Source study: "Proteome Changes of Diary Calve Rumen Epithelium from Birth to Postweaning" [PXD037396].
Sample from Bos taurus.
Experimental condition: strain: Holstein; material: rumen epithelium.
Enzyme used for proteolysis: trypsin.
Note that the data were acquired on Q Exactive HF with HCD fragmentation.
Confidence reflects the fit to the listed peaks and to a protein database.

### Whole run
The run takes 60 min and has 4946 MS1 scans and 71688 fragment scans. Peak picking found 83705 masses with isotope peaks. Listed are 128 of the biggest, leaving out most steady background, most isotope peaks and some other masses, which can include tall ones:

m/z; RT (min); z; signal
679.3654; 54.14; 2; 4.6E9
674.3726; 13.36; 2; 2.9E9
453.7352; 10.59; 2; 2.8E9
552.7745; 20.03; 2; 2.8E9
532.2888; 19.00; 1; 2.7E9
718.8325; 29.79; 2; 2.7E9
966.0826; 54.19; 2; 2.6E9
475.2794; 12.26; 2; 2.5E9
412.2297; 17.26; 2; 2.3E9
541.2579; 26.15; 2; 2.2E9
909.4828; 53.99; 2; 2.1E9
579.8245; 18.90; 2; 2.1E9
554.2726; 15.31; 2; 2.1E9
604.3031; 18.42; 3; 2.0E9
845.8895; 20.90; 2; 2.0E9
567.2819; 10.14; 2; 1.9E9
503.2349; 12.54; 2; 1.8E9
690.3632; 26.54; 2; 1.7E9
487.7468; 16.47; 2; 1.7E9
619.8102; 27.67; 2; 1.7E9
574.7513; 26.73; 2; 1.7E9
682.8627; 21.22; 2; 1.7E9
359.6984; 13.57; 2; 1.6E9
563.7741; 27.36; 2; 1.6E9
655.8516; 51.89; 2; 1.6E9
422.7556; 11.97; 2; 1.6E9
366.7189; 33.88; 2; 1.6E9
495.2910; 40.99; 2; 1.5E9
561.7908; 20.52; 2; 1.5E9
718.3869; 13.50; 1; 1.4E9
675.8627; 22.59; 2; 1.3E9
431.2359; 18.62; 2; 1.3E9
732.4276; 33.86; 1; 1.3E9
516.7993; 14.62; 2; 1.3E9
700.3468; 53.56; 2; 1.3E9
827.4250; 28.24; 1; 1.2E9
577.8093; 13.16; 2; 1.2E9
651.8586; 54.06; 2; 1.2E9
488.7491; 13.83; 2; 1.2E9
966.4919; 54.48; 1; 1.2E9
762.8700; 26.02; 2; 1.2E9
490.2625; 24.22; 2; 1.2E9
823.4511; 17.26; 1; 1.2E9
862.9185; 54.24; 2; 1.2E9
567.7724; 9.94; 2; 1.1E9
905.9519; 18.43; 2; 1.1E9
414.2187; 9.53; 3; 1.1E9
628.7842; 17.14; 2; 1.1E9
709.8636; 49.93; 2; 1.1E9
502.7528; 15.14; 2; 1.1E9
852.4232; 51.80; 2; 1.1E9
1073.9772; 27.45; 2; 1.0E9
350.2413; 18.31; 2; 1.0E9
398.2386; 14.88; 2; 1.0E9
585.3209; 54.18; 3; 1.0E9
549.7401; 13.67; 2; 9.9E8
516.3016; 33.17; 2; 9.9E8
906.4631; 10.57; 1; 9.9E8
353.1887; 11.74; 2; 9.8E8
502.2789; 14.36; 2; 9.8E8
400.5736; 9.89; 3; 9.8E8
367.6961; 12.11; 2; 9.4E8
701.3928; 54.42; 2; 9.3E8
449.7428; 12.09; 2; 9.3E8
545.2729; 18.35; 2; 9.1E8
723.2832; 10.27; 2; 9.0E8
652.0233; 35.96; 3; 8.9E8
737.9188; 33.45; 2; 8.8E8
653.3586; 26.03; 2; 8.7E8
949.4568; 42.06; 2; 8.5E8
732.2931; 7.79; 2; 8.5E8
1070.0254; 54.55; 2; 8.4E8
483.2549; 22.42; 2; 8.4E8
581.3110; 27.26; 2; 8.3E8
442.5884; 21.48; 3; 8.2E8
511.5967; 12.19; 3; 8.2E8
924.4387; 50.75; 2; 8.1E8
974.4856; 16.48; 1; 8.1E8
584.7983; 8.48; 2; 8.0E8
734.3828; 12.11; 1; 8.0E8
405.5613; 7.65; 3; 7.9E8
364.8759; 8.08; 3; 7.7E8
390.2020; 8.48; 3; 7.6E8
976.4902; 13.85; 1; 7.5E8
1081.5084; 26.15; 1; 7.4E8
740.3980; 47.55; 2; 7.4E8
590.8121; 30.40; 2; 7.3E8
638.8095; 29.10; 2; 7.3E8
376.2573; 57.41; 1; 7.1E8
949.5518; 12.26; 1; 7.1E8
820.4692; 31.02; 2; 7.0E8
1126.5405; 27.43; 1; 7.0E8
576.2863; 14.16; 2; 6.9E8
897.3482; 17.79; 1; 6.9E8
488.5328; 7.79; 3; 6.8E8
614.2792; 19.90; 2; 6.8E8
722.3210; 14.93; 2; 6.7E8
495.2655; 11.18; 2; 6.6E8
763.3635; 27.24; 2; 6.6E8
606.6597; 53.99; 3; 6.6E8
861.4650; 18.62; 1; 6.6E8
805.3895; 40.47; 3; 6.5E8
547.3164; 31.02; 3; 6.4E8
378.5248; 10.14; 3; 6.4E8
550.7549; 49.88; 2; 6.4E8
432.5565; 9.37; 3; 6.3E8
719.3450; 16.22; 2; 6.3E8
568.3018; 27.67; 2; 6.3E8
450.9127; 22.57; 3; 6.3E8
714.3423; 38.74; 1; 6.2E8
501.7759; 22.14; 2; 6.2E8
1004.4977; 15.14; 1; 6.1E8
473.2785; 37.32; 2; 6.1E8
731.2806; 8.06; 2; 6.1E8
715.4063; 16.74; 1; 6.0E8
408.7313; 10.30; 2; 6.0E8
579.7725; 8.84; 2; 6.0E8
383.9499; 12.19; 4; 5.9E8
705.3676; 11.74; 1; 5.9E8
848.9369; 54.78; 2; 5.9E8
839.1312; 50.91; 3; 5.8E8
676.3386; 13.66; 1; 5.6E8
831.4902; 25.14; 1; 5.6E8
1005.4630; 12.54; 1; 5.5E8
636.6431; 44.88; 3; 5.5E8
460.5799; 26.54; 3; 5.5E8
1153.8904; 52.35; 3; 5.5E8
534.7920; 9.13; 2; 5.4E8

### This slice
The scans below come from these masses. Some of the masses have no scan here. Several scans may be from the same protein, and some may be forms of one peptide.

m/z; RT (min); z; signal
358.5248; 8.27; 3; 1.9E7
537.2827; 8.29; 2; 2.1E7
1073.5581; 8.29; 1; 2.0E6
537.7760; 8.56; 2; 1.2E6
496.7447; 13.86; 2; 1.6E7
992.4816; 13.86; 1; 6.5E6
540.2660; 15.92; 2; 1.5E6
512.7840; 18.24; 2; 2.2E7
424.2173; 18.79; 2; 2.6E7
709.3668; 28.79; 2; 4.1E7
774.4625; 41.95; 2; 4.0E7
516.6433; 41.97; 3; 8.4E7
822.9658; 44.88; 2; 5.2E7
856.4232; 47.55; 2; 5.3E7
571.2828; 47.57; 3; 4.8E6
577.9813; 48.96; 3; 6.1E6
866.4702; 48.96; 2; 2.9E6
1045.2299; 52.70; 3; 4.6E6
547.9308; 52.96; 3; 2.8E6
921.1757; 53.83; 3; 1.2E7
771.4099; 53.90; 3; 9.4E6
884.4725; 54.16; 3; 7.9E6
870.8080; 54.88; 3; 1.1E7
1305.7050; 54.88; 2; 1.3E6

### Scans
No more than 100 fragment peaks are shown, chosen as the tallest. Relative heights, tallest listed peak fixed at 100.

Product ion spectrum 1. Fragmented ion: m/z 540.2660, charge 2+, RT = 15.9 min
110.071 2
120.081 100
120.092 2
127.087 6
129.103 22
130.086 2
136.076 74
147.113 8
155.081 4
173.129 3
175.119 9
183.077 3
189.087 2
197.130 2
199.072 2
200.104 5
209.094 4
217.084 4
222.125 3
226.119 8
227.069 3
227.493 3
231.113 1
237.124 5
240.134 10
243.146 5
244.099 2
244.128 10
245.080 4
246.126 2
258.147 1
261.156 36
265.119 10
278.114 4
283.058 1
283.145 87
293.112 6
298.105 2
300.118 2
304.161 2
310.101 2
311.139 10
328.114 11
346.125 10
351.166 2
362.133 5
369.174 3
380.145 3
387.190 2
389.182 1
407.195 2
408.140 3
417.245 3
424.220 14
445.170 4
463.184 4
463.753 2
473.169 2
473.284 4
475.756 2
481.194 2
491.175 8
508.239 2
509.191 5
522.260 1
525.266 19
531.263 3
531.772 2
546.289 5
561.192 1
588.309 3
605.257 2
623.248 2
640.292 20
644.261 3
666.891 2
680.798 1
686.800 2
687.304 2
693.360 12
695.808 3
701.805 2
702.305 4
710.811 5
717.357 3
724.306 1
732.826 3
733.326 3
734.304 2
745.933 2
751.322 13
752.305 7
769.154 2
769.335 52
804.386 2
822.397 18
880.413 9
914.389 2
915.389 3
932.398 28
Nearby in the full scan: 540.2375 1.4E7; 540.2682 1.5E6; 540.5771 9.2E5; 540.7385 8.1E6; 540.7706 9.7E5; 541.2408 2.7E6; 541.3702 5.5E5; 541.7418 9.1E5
Suggested sequence: EKEFEIER (confidence 0.90)
Labelled peaks:
120.08  immonium F
175.12  y1
240.13  b2-H2O
258.15  b2
304.16  y2
369.17  b3-H2O
387.19  b3
417.25  y3
475.76  y7 2+
531.26  parent-H2O 2+
546.29  y4
693.36  y5
804.39  y6-H2O
822.40  y6
Looks chimeric with: FYEDTYNK [z=2] - y1 147.11, y2 261.16, b2 311.14, y3 424.22, y4 525.27, y5 640.29, y6 769.34, y7 932.40

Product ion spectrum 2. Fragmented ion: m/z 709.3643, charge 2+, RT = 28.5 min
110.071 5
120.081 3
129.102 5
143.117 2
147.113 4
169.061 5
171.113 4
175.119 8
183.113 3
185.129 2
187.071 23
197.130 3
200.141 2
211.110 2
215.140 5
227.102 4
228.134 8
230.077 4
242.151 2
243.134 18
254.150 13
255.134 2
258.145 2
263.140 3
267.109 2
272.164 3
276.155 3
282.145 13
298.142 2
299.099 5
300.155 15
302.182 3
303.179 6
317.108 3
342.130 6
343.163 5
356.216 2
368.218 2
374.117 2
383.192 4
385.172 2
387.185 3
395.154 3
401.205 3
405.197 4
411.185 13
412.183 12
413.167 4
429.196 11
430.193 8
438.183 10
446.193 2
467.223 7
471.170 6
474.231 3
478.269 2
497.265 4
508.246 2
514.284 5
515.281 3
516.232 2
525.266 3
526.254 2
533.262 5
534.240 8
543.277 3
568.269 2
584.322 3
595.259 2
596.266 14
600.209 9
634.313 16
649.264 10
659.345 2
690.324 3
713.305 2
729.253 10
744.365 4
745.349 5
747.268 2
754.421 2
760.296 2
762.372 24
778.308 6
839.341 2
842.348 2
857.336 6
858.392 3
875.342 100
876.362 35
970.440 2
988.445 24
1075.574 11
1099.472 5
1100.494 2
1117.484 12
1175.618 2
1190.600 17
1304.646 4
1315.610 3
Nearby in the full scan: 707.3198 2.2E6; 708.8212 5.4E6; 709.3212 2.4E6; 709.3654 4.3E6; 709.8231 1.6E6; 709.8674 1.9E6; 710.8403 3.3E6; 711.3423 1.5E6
Suggested sequence: LNDSILQTTEQR (confidence 0.99)
Labelled peaks:
175.12  y1
200.14  a2
211.11  b2-NH3
228.13  b2
299.10  NDS-H2O internal
303.18  y2
317.11  NDS internal
343.16  b3
412.18  b4-H2O
413.17  b4-NH3
430.19  b4
515.28  a5
525.27  b5-H2O
526.25  b5-NH3
543.28  b5
634.31  y5
744.37  y6-H2O
745.35  y6-NH3
762.37  y6
1075.57  y9
1190.60  y10
1304.65  y11
Looks chimeric with: EGLELPEDEEEK [z=2] - y1 147.11, b2 187.07, y2 276.16, b3 300.16, y3 405.20, b4 429.20, y4 534.24, y5 649.26, y6 778.31, y8 988.45, y9 1117.48

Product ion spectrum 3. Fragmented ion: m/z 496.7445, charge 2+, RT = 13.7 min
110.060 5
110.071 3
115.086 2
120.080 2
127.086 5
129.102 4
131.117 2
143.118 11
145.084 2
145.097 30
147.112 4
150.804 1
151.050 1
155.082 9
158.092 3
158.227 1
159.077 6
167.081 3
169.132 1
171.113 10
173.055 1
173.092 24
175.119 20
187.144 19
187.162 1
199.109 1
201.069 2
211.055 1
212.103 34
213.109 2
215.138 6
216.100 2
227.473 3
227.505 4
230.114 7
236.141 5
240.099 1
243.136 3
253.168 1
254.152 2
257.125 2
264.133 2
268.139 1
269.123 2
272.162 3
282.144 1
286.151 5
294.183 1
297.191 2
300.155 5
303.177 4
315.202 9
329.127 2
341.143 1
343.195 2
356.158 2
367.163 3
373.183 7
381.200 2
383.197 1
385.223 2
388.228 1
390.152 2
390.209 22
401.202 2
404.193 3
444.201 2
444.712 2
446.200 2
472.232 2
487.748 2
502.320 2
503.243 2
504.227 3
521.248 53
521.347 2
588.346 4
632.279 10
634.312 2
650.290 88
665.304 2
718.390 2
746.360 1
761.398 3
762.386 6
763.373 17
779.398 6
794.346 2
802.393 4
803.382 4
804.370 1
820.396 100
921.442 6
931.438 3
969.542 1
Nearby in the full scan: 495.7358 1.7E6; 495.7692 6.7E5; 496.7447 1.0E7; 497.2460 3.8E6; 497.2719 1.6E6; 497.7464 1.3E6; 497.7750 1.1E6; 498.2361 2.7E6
Suggested sequence: ATGLEMSQR (confidence 0.99)
Labelled peaks:
143.12  GL-CO internal
145.10  a2
155.08  b2-H2O
158.09  y1-NH3
159.08  TG internal
171.11  GL internal
173.09  b2
175.12  y1
212.10  b3-H2O
213.11  b3-H2O isotope
230.11  b3
282.14  GLE-H2O internal
286.15  y2-NH3
300.16  GLE internal
303.18  y2
315.20  a4
343.20  b4
373.18  y3-NH3
390.21  y3
401.20  TGLE internal
472.23  b5
503.24  y4-H2O
504.23  y4-NH3
521.25  y4
632.28  y5-H2O
650.29  y5
763.37  y6
802.39  y7-H2O
820.40  y7
921.44  y8

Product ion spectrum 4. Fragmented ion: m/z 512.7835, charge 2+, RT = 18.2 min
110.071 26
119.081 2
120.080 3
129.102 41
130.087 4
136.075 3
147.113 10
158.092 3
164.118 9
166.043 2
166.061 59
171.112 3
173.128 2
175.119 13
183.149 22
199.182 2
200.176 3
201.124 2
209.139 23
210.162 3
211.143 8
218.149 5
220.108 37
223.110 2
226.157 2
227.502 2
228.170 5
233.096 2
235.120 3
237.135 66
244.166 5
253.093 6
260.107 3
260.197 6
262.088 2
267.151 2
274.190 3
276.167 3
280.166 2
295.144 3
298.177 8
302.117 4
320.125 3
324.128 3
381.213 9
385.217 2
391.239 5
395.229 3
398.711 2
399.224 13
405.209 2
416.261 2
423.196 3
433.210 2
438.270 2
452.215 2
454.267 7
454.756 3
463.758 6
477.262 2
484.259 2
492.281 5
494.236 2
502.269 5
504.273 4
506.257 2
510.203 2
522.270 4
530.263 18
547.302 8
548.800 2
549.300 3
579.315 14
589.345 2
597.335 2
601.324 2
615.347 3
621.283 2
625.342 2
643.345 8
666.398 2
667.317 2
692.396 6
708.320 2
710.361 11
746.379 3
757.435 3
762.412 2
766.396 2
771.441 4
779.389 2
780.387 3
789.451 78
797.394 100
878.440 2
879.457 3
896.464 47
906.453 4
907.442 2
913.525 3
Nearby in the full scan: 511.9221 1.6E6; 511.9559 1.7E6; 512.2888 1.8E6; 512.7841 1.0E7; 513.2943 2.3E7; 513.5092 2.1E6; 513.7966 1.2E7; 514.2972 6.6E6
Suggested sequence: KVSYMQLR (confidence 0.99)
Labelled peaks:
136.08  immonium Y
158.09  y1-NH3
175.12  y1
200.18  a2
210.16  b2-H2O
211.14  b2-NH3
228.17  b2
298.18  b3-NH3
416.26  y3
504.27  parent-NH3 2+
510.20  SYMQ internal
547.30  y4
710.36  y5
779.39  y6-H2O
797.39  y6
896.46  y7
Looks chimeric with: VHPISTMIK [z=2] - y1 147.11, b2 237.14, y2 260.20, y3 391.24, y4 492.28, y5 579.32, y6 692.40, y7 789.45

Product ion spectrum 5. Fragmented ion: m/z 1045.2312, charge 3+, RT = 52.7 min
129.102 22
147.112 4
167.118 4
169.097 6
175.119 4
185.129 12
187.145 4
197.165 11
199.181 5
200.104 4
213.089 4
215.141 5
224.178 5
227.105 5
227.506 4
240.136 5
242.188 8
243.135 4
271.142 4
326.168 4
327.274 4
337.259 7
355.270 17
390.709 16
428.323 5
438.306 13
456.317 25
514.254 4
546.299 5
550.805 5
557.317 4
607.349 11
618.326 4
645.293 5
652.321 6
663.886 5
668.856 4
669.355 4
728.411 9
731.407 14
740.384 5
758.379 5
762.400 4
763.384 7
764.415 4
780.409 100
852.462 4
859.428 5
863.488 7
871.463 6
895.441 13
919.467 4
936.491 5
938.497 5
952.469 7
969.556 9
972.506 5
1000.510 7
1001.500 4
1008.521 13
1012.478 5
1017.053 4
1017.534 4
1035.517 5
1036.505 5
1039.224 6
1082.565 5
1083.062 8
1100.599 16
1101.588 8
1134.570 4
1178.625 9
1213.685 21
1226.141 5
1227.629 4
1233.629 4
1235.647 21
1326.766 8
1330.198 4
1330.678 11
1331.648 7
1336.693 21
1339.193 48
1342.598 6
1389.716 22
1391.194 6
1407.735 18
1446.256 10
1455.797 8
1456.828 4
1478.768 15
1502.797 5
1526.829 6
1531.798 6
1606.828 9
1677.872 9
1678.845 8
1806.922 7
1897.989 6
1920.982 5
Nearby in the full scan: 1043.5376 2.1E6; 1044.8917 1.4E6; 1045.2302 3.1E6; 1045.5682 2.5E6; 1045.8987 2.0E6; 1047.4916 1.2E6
Suggested sequence: KLITPESTVMLLEAQAATGGIIDPHRNEK selected as M+1 (confidence 0.99)
Labelled peaks:
129.10  y1-H2O
147.11  y1
187.15  IT-CO internal
200.10  AQ internal
215.14  IT internal
224.18  b2-H2O
242.19  b2
243.14  LE internal
271.14  AQA internal
326.17  IDP internal
327.27  a3
337.26  b3-H2O
355.27  b3
390.71  y6 2+
428.32  a4
438.31  b4-H2O
456.32  b4
514.25  PESTV internal
546.30  y4
550.81  b10 2+
607.35  b11 2+
618.33  y11 2+
645.29  PESTVM internal
663.89  b12 2+
668.86  y12 2+
669.36  y12 2+ isotope
728.41  b13 2+
762.40  y6-H2O
763.38  y6-NH3
780.41  y6
863.49  b16 2+
895.44  y7
969.56  b9
1008.52  y8
1017.05  y19 2+
1039.22  parent-NH3 3+
1082.57  y20 2+
1083.06  y20 2+ isotope
1100.60  b10
1178.63  y10
1213.69  b11
1226.14  y23 2+
1235.65  y11
1326.77  b12
1330.20  y25-H2O 2+
1330.68  y25-NH3 2+
1336.69  y12
1339.19  y25 2+
1389.72  y26 2+
1407.74  y13
1446.26  y27 2+
1455.80  b13
1478.77  y14
1502.80  y28 2+
1526.83  b14
1606.83  y15
1677.87  y16
1806.92  y17

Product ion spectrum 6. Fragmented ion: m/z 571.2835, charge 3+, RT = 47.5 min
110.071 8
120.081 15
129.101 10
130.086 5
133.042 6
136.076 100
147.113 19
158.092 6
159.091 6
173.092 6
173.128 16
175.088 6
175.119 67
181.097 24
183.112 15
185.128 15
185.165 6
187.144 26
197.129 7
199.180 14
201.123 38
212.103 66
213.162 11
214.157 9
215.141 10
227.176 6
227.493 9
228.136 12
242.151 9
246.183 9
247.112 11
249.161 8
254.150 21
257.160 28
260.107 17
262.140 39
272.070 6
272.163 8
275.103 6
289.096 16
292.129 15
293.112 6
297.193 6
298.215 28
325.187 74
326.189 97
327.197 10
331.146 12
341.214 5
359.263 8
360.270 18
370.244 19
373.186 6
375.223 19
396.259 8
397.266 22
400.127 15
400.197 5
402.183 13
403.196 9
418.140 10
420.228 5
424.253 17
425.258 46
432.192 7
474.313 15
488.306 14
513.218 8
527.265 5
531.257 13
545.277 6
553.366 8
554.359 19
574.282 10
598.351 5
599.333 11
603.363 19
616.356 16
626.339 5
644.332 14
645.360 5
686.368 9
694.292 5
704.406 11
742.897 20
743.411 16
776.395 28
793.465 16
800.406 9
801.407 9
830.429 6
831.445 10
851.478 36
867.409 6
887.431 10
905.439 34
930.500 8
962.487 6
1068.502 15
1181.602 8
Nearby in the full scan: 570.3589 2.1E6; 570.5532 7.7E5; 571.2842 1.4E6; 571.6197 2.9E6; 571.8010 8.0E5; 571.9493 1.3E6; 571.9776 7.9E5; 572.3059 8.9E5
Suggested sequence: VTAMQLYEC[Carbamidomethyl]QLIDK (confidence 0.99)
Labelled peaks:
129.10  y1-H2O
130.09  y1-NH3
133.04  immonium C(cam)
136.08  immonium Y
147.11  y1
173.13  a2
183.11  b2-H2O
201.12  b2
254.15  b3-H2O
262.14  y2
272.16  b3
331.15  AMQ internal
375.22  y3
400.13  EC[Carbamidomethyl]Q-H2O internal
402.18  C[Carbamidomethyl]QL internal
403.20  b4
418.14  EC[Carbamidomethyl]Q internal
432.19  TAMQ internal
488.31  y4
531.26  b5
598.35  y5-H2O
599.33  y5-NH3
616.36  y5
626.34  b6-H2O
644.33  b6
776.40  y6
887.43  y7-H2O
905.44  y7
1068.50  y8
1181.60  y9

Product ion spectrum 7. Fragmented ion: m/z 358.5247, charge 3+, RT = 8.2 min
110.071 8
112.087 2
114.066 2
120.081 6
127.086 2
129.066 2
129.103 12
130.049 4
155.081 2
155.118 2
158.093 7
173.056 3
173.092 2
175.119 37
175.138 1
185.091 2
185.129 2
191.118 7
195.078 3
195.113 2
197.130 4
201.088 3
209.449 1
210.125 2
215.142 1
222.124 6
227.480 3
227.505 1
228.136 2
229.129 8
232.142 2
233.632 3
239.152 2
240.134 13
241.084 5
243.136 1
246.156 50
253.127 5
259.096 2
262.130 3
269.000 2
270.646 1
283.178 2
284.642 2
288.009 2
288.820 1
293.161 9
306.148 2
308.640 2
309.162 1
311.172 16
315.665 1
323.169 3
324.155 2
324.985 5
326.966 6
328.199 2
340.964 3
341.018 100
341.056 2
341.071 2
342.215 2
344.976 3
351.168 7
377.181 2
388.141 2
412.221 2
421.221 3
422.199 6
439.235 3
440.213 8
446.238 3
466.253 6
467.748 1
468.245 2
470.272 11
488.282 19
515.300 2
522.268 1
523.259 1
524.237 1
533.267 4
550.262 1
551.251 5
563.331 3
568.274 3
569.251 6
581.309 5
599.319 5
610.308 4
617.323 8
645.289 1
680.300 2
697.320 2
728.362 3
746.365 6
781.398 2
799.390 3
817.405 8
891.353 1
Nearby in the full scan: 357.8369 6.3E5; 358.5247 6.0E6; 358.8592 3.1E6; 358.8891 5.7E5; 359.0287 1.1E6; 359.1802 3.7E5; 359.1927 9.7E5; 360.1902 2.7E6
Suggested sequence: QKAEEELAR (confidence 0.99)
Labelled peaks:
112.09  immonium R-NH3
120.08  b2-H2O 2+
158.09  y1-NH3
173.09  AE-CO internal
175.12  y1
185.13  LA internal
201.09  AE internal
229.13  y2-NH3
239.15  b2-H2O
240.13  b2-NH3
243.14  EL internal
246.16  y2
284.64  b5-H2O 2+
309.16  y5 2+
311.17  b3-NH3
328.20  b3
342.22  y3-NH3
439.24  b4-H2O
440.21  b4-NH3
470.27  y4-H2O
488.28  y4
568.27  b5-H2O
569.25  b5-NH3
599.32  y5-H2O
617.32  y5
697.32  b6-H2O
728.36  y6-H2O
746.37  y6
799.39  y7-H2O
817.41  y7

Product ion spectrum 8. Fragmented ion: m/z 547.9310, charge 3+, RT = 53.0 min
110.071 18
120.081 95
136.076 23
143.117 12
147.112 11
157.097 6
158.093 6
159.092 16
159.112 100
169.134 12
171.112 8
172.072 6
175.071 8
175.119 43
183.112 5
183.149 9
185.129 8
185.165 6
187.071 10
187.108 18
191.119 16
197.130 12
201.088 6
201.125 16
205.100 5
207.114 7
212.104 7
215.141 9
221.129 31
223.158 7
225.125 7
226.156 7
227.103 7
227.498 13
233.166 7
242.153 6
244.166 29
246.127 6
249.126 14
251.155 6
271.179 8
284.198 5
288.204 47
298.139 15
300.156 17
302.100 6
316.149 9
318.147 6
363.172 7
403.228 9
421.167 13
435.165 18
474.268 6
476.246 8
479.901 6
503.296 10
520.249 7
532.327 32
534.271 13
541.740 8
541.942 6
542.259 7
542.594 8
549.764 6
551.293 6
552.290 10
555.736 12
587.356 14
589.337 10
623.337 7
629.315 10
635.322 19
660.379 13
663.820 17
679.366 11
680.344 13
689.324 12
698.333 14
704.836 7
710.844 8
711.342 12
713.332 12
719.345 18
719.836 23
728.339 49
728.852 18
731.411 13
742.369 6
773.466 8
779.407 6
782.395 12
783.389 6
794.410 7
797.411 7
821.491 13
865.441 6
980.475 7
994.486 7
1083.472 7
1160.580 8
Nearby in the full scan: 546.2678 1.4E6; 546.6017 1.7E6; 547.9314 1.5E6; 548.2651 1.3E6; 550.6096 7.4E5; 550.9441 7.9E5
Suggested sequence: SVEEVASEIQPFLR with a calcium ion in place of two protons (+37.947 Da) (unlocalised) (confidence 0.90)
Labelled peaks:
120.08  immonium F
158.09  y1-NH3
159.11  a2
175.12  y1
187.11  b2
271.18  y2-NH3
288.20  y2
298.14  b3-H2O
300.16  EVA internal
316.15  b3
532.33  y4
542.26  parent-NH3 3+
542.59  parent-NH3 3+ isotope
549.76  y9 2+
660.38  y5
663.82  y11 2+
719.35  y12-H2O 2+
719.84  y12-NH3 2+
728.34  y12 2+
773.47  y6

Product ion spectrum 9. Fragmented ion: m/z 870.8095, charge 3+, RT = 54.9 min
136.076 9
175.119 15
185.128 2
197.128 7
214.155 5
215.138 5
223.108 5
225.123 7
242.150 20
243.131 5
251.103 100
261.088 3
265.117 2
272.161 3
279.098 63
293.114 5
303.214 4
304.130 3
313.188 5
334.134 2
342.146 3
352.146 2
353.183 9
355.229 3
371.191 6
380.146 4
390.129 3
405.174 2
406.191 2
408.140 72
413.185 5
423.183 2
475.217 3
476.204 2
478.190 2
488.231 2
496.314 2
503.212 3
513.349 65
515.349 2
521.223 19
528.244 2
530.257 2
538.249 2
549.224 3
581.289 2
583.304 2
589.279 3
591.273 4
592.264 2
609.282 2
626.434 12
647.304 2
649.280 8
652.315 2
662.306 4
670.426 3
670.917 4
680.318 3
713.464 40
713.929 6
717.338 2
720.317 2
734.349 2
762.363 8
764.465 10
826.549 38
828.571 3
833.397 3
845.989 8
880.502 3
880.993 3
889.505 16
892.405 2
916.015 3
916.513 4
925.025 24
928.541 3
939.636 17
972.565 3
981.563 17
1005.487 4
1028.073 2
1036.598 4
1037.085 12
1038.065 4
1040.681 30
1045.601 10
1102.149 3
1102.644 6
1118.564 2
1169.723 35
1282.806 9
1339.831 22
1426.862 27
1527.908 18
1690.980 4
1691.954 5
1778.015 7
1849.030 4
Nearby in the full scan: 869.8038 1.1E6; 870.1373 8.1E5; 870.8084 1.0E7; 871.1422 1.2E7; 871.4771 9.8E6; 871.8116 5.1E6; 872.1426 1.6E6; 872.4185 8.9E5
Suggested sequence: DYELQLASYTSGLETLLSIPIKR (confidence 0.99)
Labelled peaks:
136.08  immonium Y
175.12  y1
185.13  LA internal
197.13  TL-H2O internal
214.16  LQ-CO internal
215.14  TL internal
225.12  EL-H2O internal
242.15  LQ internal
243.13  EL internal
251.10  a2
261.09  b2-H2O
265.12  YT internal
272.16  LAS internal
279.10  b2
293.11  YE internal
303.21  y2
313.19  QLA internal
353.18  ELQ-H2O internal
371.19  ELQ internal
380.15  a3
390.13  b3-H2O
408.14  b3
503.21  b4-H2O
513.35  y4
521.22  b4
626.43  y5
649.28  b5
713.46  y6
713.93  y13 2+
762.36  b6
764.47  y14 2+
826.55  y7
833.40  b7
845.99  y15 2+
880.50  y16-H2O 2+
880.99  y16-NH3 2+
889.51  y16 2+
916.02  y17-H2O 2+
916.51  y17-NH3 2+
925.03  y17 2+
939.64  y8
972.57  y18-H2O 2+
981.56  y18 2+
1036.60  y19-H2O 2+
1037.09  y19-NH3 2+
1040.68  y9
1045.60  y19 2+
1169.72  y10
1282.81  y11
1339.83  y12
1426.86  y13
1527.91  y14
1690.98  y15
1778.02  y16
1849.03  y17

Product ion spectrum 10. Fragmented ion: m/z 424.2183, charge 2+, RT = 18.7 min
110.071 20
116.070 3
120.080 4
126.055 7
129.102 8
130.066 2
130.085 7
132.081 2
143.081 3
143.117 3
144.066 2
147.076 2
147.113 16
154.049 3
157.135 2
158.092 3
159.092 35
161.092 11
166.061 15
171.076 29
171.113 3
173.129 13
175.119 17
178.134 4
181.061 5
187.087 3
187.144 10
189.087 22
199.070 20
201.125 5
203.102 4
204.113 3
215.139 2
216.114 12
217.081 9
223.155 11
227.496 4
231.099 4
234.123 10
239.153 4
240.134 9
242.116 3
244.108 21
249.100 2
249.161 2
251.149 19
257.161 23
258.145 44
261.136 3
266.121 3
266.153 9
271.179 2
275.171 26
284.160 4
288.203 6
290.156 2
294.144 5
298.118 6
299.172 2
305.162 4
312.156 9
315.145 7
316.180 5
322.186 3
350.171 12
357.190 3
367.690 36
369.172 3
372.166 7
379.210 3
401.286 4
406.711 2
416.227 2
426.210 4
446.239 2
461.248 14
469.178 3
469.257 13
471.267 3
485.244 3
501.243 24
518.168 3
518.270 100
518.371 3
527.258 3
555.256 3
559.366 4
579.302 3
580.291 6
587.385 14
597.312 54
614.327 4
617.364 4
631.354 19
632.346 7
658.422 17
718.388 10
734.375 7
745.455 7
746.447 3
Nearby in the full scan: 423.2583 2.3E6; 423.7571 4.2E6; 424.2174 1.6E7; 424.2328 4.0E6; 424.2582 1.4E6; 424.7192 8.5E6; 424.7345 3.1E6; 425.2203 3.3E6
Suggested sequence: ESLGWQK (confidence 0.99)
Labelled peaks:
129.10  y1-H2O
130.09  y1-NH3
147.11  y1
159.09  immonium W
189.09  a2
199.07  b2-H2O
217.08  b2
257.16  y2-H2O
258.15  y2-NH3
275.17  y2
312.16  b3-H2O
316.18  y5 2+
357.19  LGW internal
369.17  b4-H2O
372.17  GWQ internal
461.25  y3
501.24  y4-NH3
518.27  y4
555.26  b5-H2O
614.33  y5-NH3
631.35  y5
718.39  y6
Looks chimeric with: TSASVILR [z=2] - y1 175.12, y2 288.20, y3 401.29, y5 587.39, y6 658.42, y7 745.46

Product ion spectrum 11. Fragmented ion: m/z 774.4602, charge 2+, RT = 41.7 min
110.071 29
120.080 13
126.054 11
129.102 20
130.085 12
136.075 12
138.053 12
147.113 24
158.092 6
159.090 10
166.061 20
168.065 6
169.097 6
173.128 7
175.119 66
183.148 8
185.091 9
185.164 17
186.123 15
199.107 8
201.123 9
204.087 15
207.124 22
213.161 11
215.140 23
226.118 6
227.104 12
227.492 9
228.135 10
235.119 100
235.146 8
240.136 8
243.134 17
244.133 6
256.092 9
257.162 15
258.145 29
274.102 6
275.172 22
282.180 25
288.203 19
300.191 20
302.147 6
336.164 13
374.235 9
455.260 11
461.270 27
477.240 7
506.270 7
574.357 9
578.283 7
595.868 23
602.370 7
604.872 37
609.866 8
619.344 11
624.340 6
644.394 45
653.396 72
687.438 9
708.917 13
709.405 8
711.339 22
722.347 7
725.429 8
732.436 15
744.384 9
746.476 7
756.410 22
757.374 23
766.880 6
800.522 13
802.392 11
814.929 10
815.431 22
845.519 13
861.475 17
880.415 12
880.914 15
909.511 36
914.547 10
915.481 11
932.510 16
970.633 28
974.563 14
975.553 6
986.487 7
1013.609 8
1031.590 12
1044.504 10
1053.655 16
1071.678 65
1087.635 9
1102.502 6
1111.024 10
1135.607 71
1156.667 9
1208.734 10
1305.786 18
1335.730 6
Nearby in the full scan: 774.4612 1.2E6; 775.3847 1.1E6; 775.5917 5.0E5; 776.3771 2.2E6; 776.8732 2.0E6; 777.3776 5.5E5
Suggested sequence: IEPHTGLLLLSVQK (confidence 0.99)
Labelled peaks:
110.07  immonium H
129.10  y1-H2O
130.09  y1-NH3
147.11  y1
215.14  a2
243.13  b2
257.16  y2-H2O
258.15  y2-NH3
275.17  y2
282.18  LSV-H2O internal
300.19  LSV internal
336.16  PHT internal
374.24  y3
461.27  y4
477.24  b4
506.27  PHTGL internal
574.36  y5
578.28  b5
595.87  y11-H2O 2+
604.87  y11 2+
644.39  y12-H2O 2+
653.40  y12 2+
687.44  y6
708.92  y13-H2O 2+
709.41  y13-NH3 2+
800.52  y7
861.48  b8
970.63  y9
974.56  b9
1053.66  y10-H2O
1071.68  y10
1087.64  b10
1156.67  b11-H2O
1208.73  y11
1305.79  y12

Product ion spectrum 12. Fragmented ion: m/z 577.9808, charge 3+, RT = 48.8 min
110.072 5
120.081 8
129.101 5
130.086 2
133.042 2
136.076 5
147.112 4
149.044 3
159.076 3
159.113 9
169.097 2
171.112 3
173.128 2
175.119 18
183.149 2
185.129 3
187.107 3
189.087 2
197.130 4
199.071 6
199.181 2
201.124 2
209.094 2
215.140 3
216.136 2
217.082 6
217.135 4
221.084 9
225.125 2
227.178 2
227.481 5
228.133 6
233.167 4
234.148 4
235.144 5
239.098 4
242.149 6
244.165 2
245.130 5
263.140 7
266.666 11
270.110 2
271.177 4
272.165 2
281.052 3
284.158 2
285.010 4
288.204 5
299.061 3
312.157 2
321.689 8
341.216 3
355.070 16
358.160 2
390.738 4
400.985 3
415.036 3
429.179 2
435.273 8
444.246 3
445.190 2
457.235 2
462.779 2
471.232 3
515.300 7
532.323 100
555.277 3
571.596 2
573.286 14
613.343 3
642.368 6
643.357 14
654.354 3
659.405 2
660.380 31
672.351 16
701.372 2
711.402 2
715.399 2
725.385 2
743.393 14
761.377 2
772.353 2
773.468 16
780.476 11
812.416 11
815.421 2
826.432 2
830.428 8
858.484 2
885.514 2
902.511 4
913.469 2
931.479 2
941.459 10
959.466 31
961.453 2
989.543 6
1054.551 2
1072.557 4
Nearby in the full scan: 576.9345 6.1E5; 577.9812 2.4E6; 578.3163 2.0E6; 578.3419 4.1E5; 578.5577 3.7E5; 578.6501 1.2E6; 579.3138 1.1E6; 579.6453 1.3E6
Compared with scan 8, the neutral mass is about 90.15 Da heavier. Recurring here: scan 8's y1, y2, y4, y5 and y6.
Suggested sequence: KSVEEVASEIQPFLR (confidence 0.99)
Labelled peaks:
120.08  immonium F
159.08  AS internal
159.11  SV-CO internal
169.10  SV-H2O internal
171.11  VA internal
175.12  y1
187.11  SV internal
189.09  SE-CO internal
199.07  SE-H2O internal
216.14  b2
217.08  SE internal
217.14  PF-CO internal
242.15  IQ internal
245.13  PF internal
266.67  y4 2+
271.18  y2-NH3
288.20  y2
358.16  VEE internal
435.27  y3
444.25  b4
445.19  SVEE internal
471.23  b9-H2O 2+
515.30  y4-NH3
532.32  y4
555.28  b5-H2O
573.29  b5
643.36  y5-NH3
654.35  b6-H2O
660.38  y5
672.35  b6
715.40  a7
725.39  b7-H2O
743.39  b7
773.47  y6
812.42  b8-H2O
830.43  b8
902.51  y7
931.48  a9
941.46  b9-H2O
959.47  b9
989.54  y8
1054.55  b10-H2O
1072.56  b10

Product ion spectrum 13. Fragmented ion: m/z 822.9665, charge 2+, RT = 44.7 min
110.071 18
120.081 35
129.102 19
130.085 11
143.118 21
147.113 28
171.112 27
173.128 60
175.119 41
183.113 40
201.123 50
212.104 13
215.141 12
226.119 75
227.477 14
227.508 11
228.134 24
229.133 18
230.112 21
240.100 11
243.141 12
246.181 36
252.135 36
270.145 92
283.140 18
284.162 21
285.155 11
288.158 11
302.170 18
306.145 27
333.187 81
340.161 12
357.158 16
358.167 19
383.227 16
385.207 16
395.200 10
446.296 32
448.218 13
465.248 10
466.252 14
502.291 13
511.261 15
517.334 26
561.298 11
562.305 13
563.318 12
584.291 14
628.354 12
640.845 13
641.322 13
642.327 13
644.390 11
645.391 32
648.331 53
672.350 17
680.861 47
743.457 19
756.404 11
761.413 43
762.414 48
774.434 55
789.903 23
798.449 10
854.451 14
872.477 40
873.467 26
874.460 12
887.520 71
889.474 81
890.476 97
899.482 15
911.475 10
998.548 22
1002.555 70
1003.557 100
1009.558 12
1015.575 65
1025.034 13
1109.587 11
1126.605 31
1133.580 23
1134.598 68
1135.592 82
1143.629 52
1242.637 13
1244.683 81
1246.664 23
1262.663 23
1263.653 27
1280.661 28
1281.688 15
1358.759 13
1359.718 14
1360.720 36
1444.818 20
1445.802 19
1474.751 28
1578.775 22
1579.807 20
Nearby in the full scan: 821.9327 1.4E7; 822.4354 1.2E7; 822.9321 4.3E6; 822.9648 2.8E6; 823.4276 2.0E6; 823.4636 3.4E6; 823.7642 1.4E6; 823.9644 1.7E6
Suggested sequence: VTSLTQQLEQASIVK (confidence 0.99)
Labelled peaks:
129.10  y1-H2O
130.09  y1-NH3
147.11  y1
173.13  a2
183.11  b2-H2O
201.12  b2
246.18  y2
270.15  b3-H2O
284.16  TSL-H2O internal
288.16  b3
302.17  TSL internal
383.23  b4-H2O
446.30  y4
502.29  b5
517.33  y5
563.32  y10-H2O 2+
645.39  y6
774.43  y7
854.45  b8-NH3
887.52  y8
998.55  y9-NH3
1015.58  y9
1126.61  y10-NH3
1143.63  y10
1244.68  y11
Looks chimeric with: TGFINLDKPSNPSSHEVVAWIR [z=3] - y1 175.12, b3 306.15, y5 644.39, y6 743.46, b8 889.47, y8 1009.56

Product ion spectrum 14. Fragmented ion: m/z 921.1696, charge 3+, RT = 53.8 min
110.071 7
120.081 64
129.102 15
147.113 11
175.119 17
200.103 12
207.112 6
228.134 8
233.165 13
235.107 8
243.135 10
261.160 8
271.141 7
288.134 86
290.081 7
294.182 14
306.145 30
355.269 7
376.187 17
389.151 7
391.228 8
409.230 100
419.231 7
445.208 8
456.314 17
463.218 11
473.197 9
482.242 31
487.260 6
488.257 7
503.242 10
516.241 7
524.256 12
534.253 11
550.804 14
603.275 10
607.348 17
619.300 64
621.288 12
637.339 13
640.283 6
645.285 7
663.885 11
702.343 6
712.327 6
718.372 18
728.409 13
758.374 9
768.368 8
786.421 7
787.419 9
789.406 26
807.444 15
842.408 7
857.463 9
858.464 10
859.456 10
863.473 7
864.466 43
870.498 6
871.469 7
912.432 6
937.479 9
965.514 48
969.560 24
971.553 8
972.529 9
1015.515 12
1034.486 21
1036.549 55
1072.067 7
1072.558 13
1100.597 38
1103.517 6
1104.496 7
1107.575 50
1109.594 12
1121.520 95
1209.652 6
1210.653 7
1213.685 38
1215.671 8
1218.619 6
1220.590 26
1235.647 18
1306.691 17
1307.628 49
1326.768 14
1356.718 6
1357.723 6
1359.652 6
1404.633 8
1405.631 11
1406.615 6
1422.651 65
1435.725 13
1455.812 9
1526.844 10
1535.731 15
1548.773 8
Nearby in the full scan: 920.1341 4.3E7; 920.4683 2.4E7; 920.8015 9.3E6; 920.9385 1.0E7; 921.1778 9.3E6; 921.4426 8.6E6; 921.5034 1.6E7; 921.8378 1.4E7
Suggested sequence: KLITPESTVMLLEAQAATGGIIDPHR (confidence 0.99)
Labelled peaks:
110.07  immonium H
175.12  y1
228.13  GGI internal
271.14  AQA internal
355.27  b3
409.23  y3
456.31  b4
487.26  MLLE internal
524.26  y4
550.80  b10 2+
607.35  b11 2+
637.34  y5
645.29  PESTVM internal
663.89  b12 2+
718.37  y14 2+
728.41  b13 2+
807.44  y7
863.47  b16 2+
864.47  y8
870.50  b8
965.51  y9
969.56  b9
1036.55  y10
1100.60  b10
1107.58  y11
1213.69  b11
1218.62  y12-NH3
1235.65  y12
1306.69  y13
1326.77  b12
1435.73  y14
1455.81  b13
1526.84  b14

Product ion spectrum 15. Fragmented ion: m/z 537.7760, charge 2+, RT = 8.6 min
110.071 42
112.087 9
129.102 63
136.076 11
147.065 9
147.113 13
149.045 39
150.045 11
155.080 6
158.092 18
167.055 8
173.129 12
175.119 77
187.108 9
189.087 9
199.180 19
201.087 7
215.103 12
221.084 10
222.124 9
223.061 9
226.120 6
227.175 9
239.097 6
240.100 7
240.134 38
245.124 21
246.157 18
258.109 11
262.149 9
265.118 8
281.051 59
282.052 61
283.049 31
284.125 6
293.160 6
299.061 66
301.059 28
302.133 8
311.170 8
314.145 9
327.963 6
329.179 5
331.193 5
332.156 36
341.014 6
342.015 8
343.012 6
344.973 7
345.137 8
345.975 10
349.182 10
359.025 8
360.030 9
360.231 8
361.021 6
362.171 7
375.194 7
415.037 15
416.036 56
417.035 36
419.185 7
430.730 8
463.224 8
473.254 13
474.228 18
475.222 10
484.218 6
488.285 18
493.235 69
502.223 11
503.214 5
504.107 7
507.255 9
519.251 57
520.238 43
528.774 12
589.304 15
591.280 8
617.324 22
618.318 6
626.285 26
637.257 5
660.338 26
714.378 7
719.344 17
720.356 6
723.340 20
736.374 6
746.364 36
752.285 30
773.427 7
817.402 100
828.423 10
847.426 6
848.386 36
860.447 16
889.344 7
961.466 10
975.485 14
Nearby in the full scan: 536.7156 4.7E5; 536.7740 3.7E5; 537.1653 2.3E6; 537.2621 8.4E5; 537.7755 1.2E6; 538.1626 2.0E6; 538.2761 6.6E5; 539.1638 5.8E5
Compared with scan 7, the neutral mass is about 0.99 Da heavier. Shared peaks include that scan's y1, y2, y4, y5, y6 and y7. Moved by the same mass: scan 7's b3 to 329.18.
Suggested sequence: Q[Deamidated]KAEEELAR (confidence 0.50); or EKAEELEAR (confidence 0.50)
The fragments do not clearly separate these candidates.
Labelled peaks (top candidate):
112.09  immonium R-NH3
158.09  y1-NH3
175.12  y1
240.13  b2-H2O
246.16  y2
311.17  b3-H2O
329.18  b3
473.25  y8 2+
488.29  y4
528.77  parent-H2O 2+
617.32  y5
746.36  y6
817.40  y7

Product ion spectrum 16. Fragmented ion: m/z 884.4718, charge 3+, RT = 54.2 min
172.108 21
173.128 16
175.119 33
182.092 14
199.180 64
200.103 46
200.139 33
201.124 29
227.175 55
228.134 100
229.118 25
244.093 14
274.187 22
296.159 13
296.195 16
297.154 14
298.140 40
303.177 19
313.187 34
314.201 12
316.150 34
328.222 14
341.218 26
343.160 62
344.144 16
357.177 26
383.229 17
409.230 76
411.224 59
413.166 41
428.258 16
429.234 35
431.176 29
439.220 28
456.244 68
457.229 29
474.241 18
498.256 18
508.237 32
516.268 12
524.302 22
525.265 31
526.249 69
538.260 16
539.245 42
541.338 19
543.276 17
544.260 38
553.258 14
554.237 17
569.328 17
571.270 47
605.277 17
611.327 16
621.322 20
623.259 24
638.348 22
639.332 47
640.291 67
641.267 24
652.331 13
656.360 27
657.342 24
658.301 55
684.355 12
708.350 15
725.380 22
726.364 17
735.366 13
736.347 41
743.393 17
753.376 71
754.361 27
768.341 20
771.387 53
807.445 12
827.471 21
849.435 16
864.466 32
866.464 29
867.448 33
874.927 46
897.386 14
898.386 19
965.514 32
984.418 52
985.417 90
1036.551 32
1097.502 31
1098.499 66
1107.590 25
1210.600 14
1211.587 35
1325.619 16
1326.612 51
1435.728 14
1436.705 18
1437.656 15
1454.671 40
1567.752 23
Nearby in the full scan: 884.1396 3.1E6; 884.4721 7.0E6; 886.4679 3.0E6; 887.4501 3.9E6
Suggested sequence: LITP[Oxidation]ESTVMLLEAQAATGGIIDPHR selected as M+2 (confidence 0.70); or LITPESTVM[Oxidation]LLEAQAATGGIIDPHR selected as M+2 (confidence 0.20)
The peaks do not settle the modification site.
Labelled peaks (top candidate):
175.12  y1
199.18  a2
227.18  b2
328.22  b3
409.23  y3
639.33  b6-H2O
657.34  b6
807.45  y7
864.47  y8
965.51  y9
1036.55  y10
1107.59  y11
1435.73  y14

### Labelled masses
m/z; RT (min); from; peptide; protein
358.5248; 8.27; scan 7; QKAEEELAR; DSP
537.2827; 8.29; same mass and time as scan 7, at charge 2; QKAEEELAR; DSP
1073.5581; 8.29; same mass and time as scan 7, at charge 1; QKAEEELAR; DSP
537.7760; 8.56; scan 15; Q[Deamidated]KAEEELAR (uncertain); DSP, if the peptide is right
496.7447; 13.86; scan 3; ATGLEMSQR; DSP
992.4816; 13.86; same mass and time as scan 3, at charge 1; ATGLEMSQR; DSP
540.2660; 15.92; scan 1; EKEFEIER; DSP
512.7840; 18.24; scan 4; KVSYMQLR; DSP
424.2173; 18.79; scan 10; ESLGWQK; DSP
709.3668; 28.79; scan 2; LNDSILQTTEQR; DSP
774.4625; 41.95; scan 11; IEPHTGLLLLSVQK; DSP
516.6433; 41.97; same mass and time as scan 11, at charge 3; IEPHTGLLLLSVQK; DSP
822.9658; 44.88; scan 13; VTSLTQQLEQASIVK; DSP
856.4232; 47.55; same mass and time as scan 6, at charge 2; VTAMQLYEC[Carbamidomethyl]QLIDK; DSP
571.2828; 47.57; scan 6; VTAMQLYEC[Carbamidomethyl]QLIDK; DSP
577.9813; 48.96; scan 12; KSVEEVASEIQPFLR; DSP
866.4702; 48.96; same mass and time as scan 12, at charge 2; KSVEEVASEIQPFLR; DSP
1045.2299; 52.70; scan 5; KLITPESTVMLLEAQAATGGIIDPHRNEK selected as M+1; DSP
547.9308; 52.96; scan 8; SVEEVASEIQPFLR + a calcium ion in place of two protons (+37.947 Da) (site open); DSP
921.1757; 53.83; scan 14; KLITPESTVMLLEAQAATGGIIDPHR; DSP
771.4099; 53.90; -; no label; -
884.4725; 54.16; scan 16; LITP[Oxidation]ESTVMLLEAQAATGGIIDPHR selected as M+2 (site uncertain); DSP
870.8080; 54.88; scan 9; DYELQLASYTSGLETLLSIPIKR; DSP
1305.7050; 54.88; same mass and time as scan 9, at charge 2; DYELQLASYTSGLETLLSIPIKR; DSP

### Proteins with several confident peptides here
- Scans 1, 2, 3, 4, 5, 6, 7, 8, 9, 10, 11, 12, 13, 14 and 16: 15 peptides of Desmoplakin (DSP, E1BKT9). These scans cover residues 970-992, 1161-1167, 1176-1183, 1266-1277, 1445-1453, 1581-1589, 1622-1636, 1985-1998, 2009-2023, 2048-2076, 2190-2197 and 2202-2215 of its 2889 residues. Scan 15 may belong here too.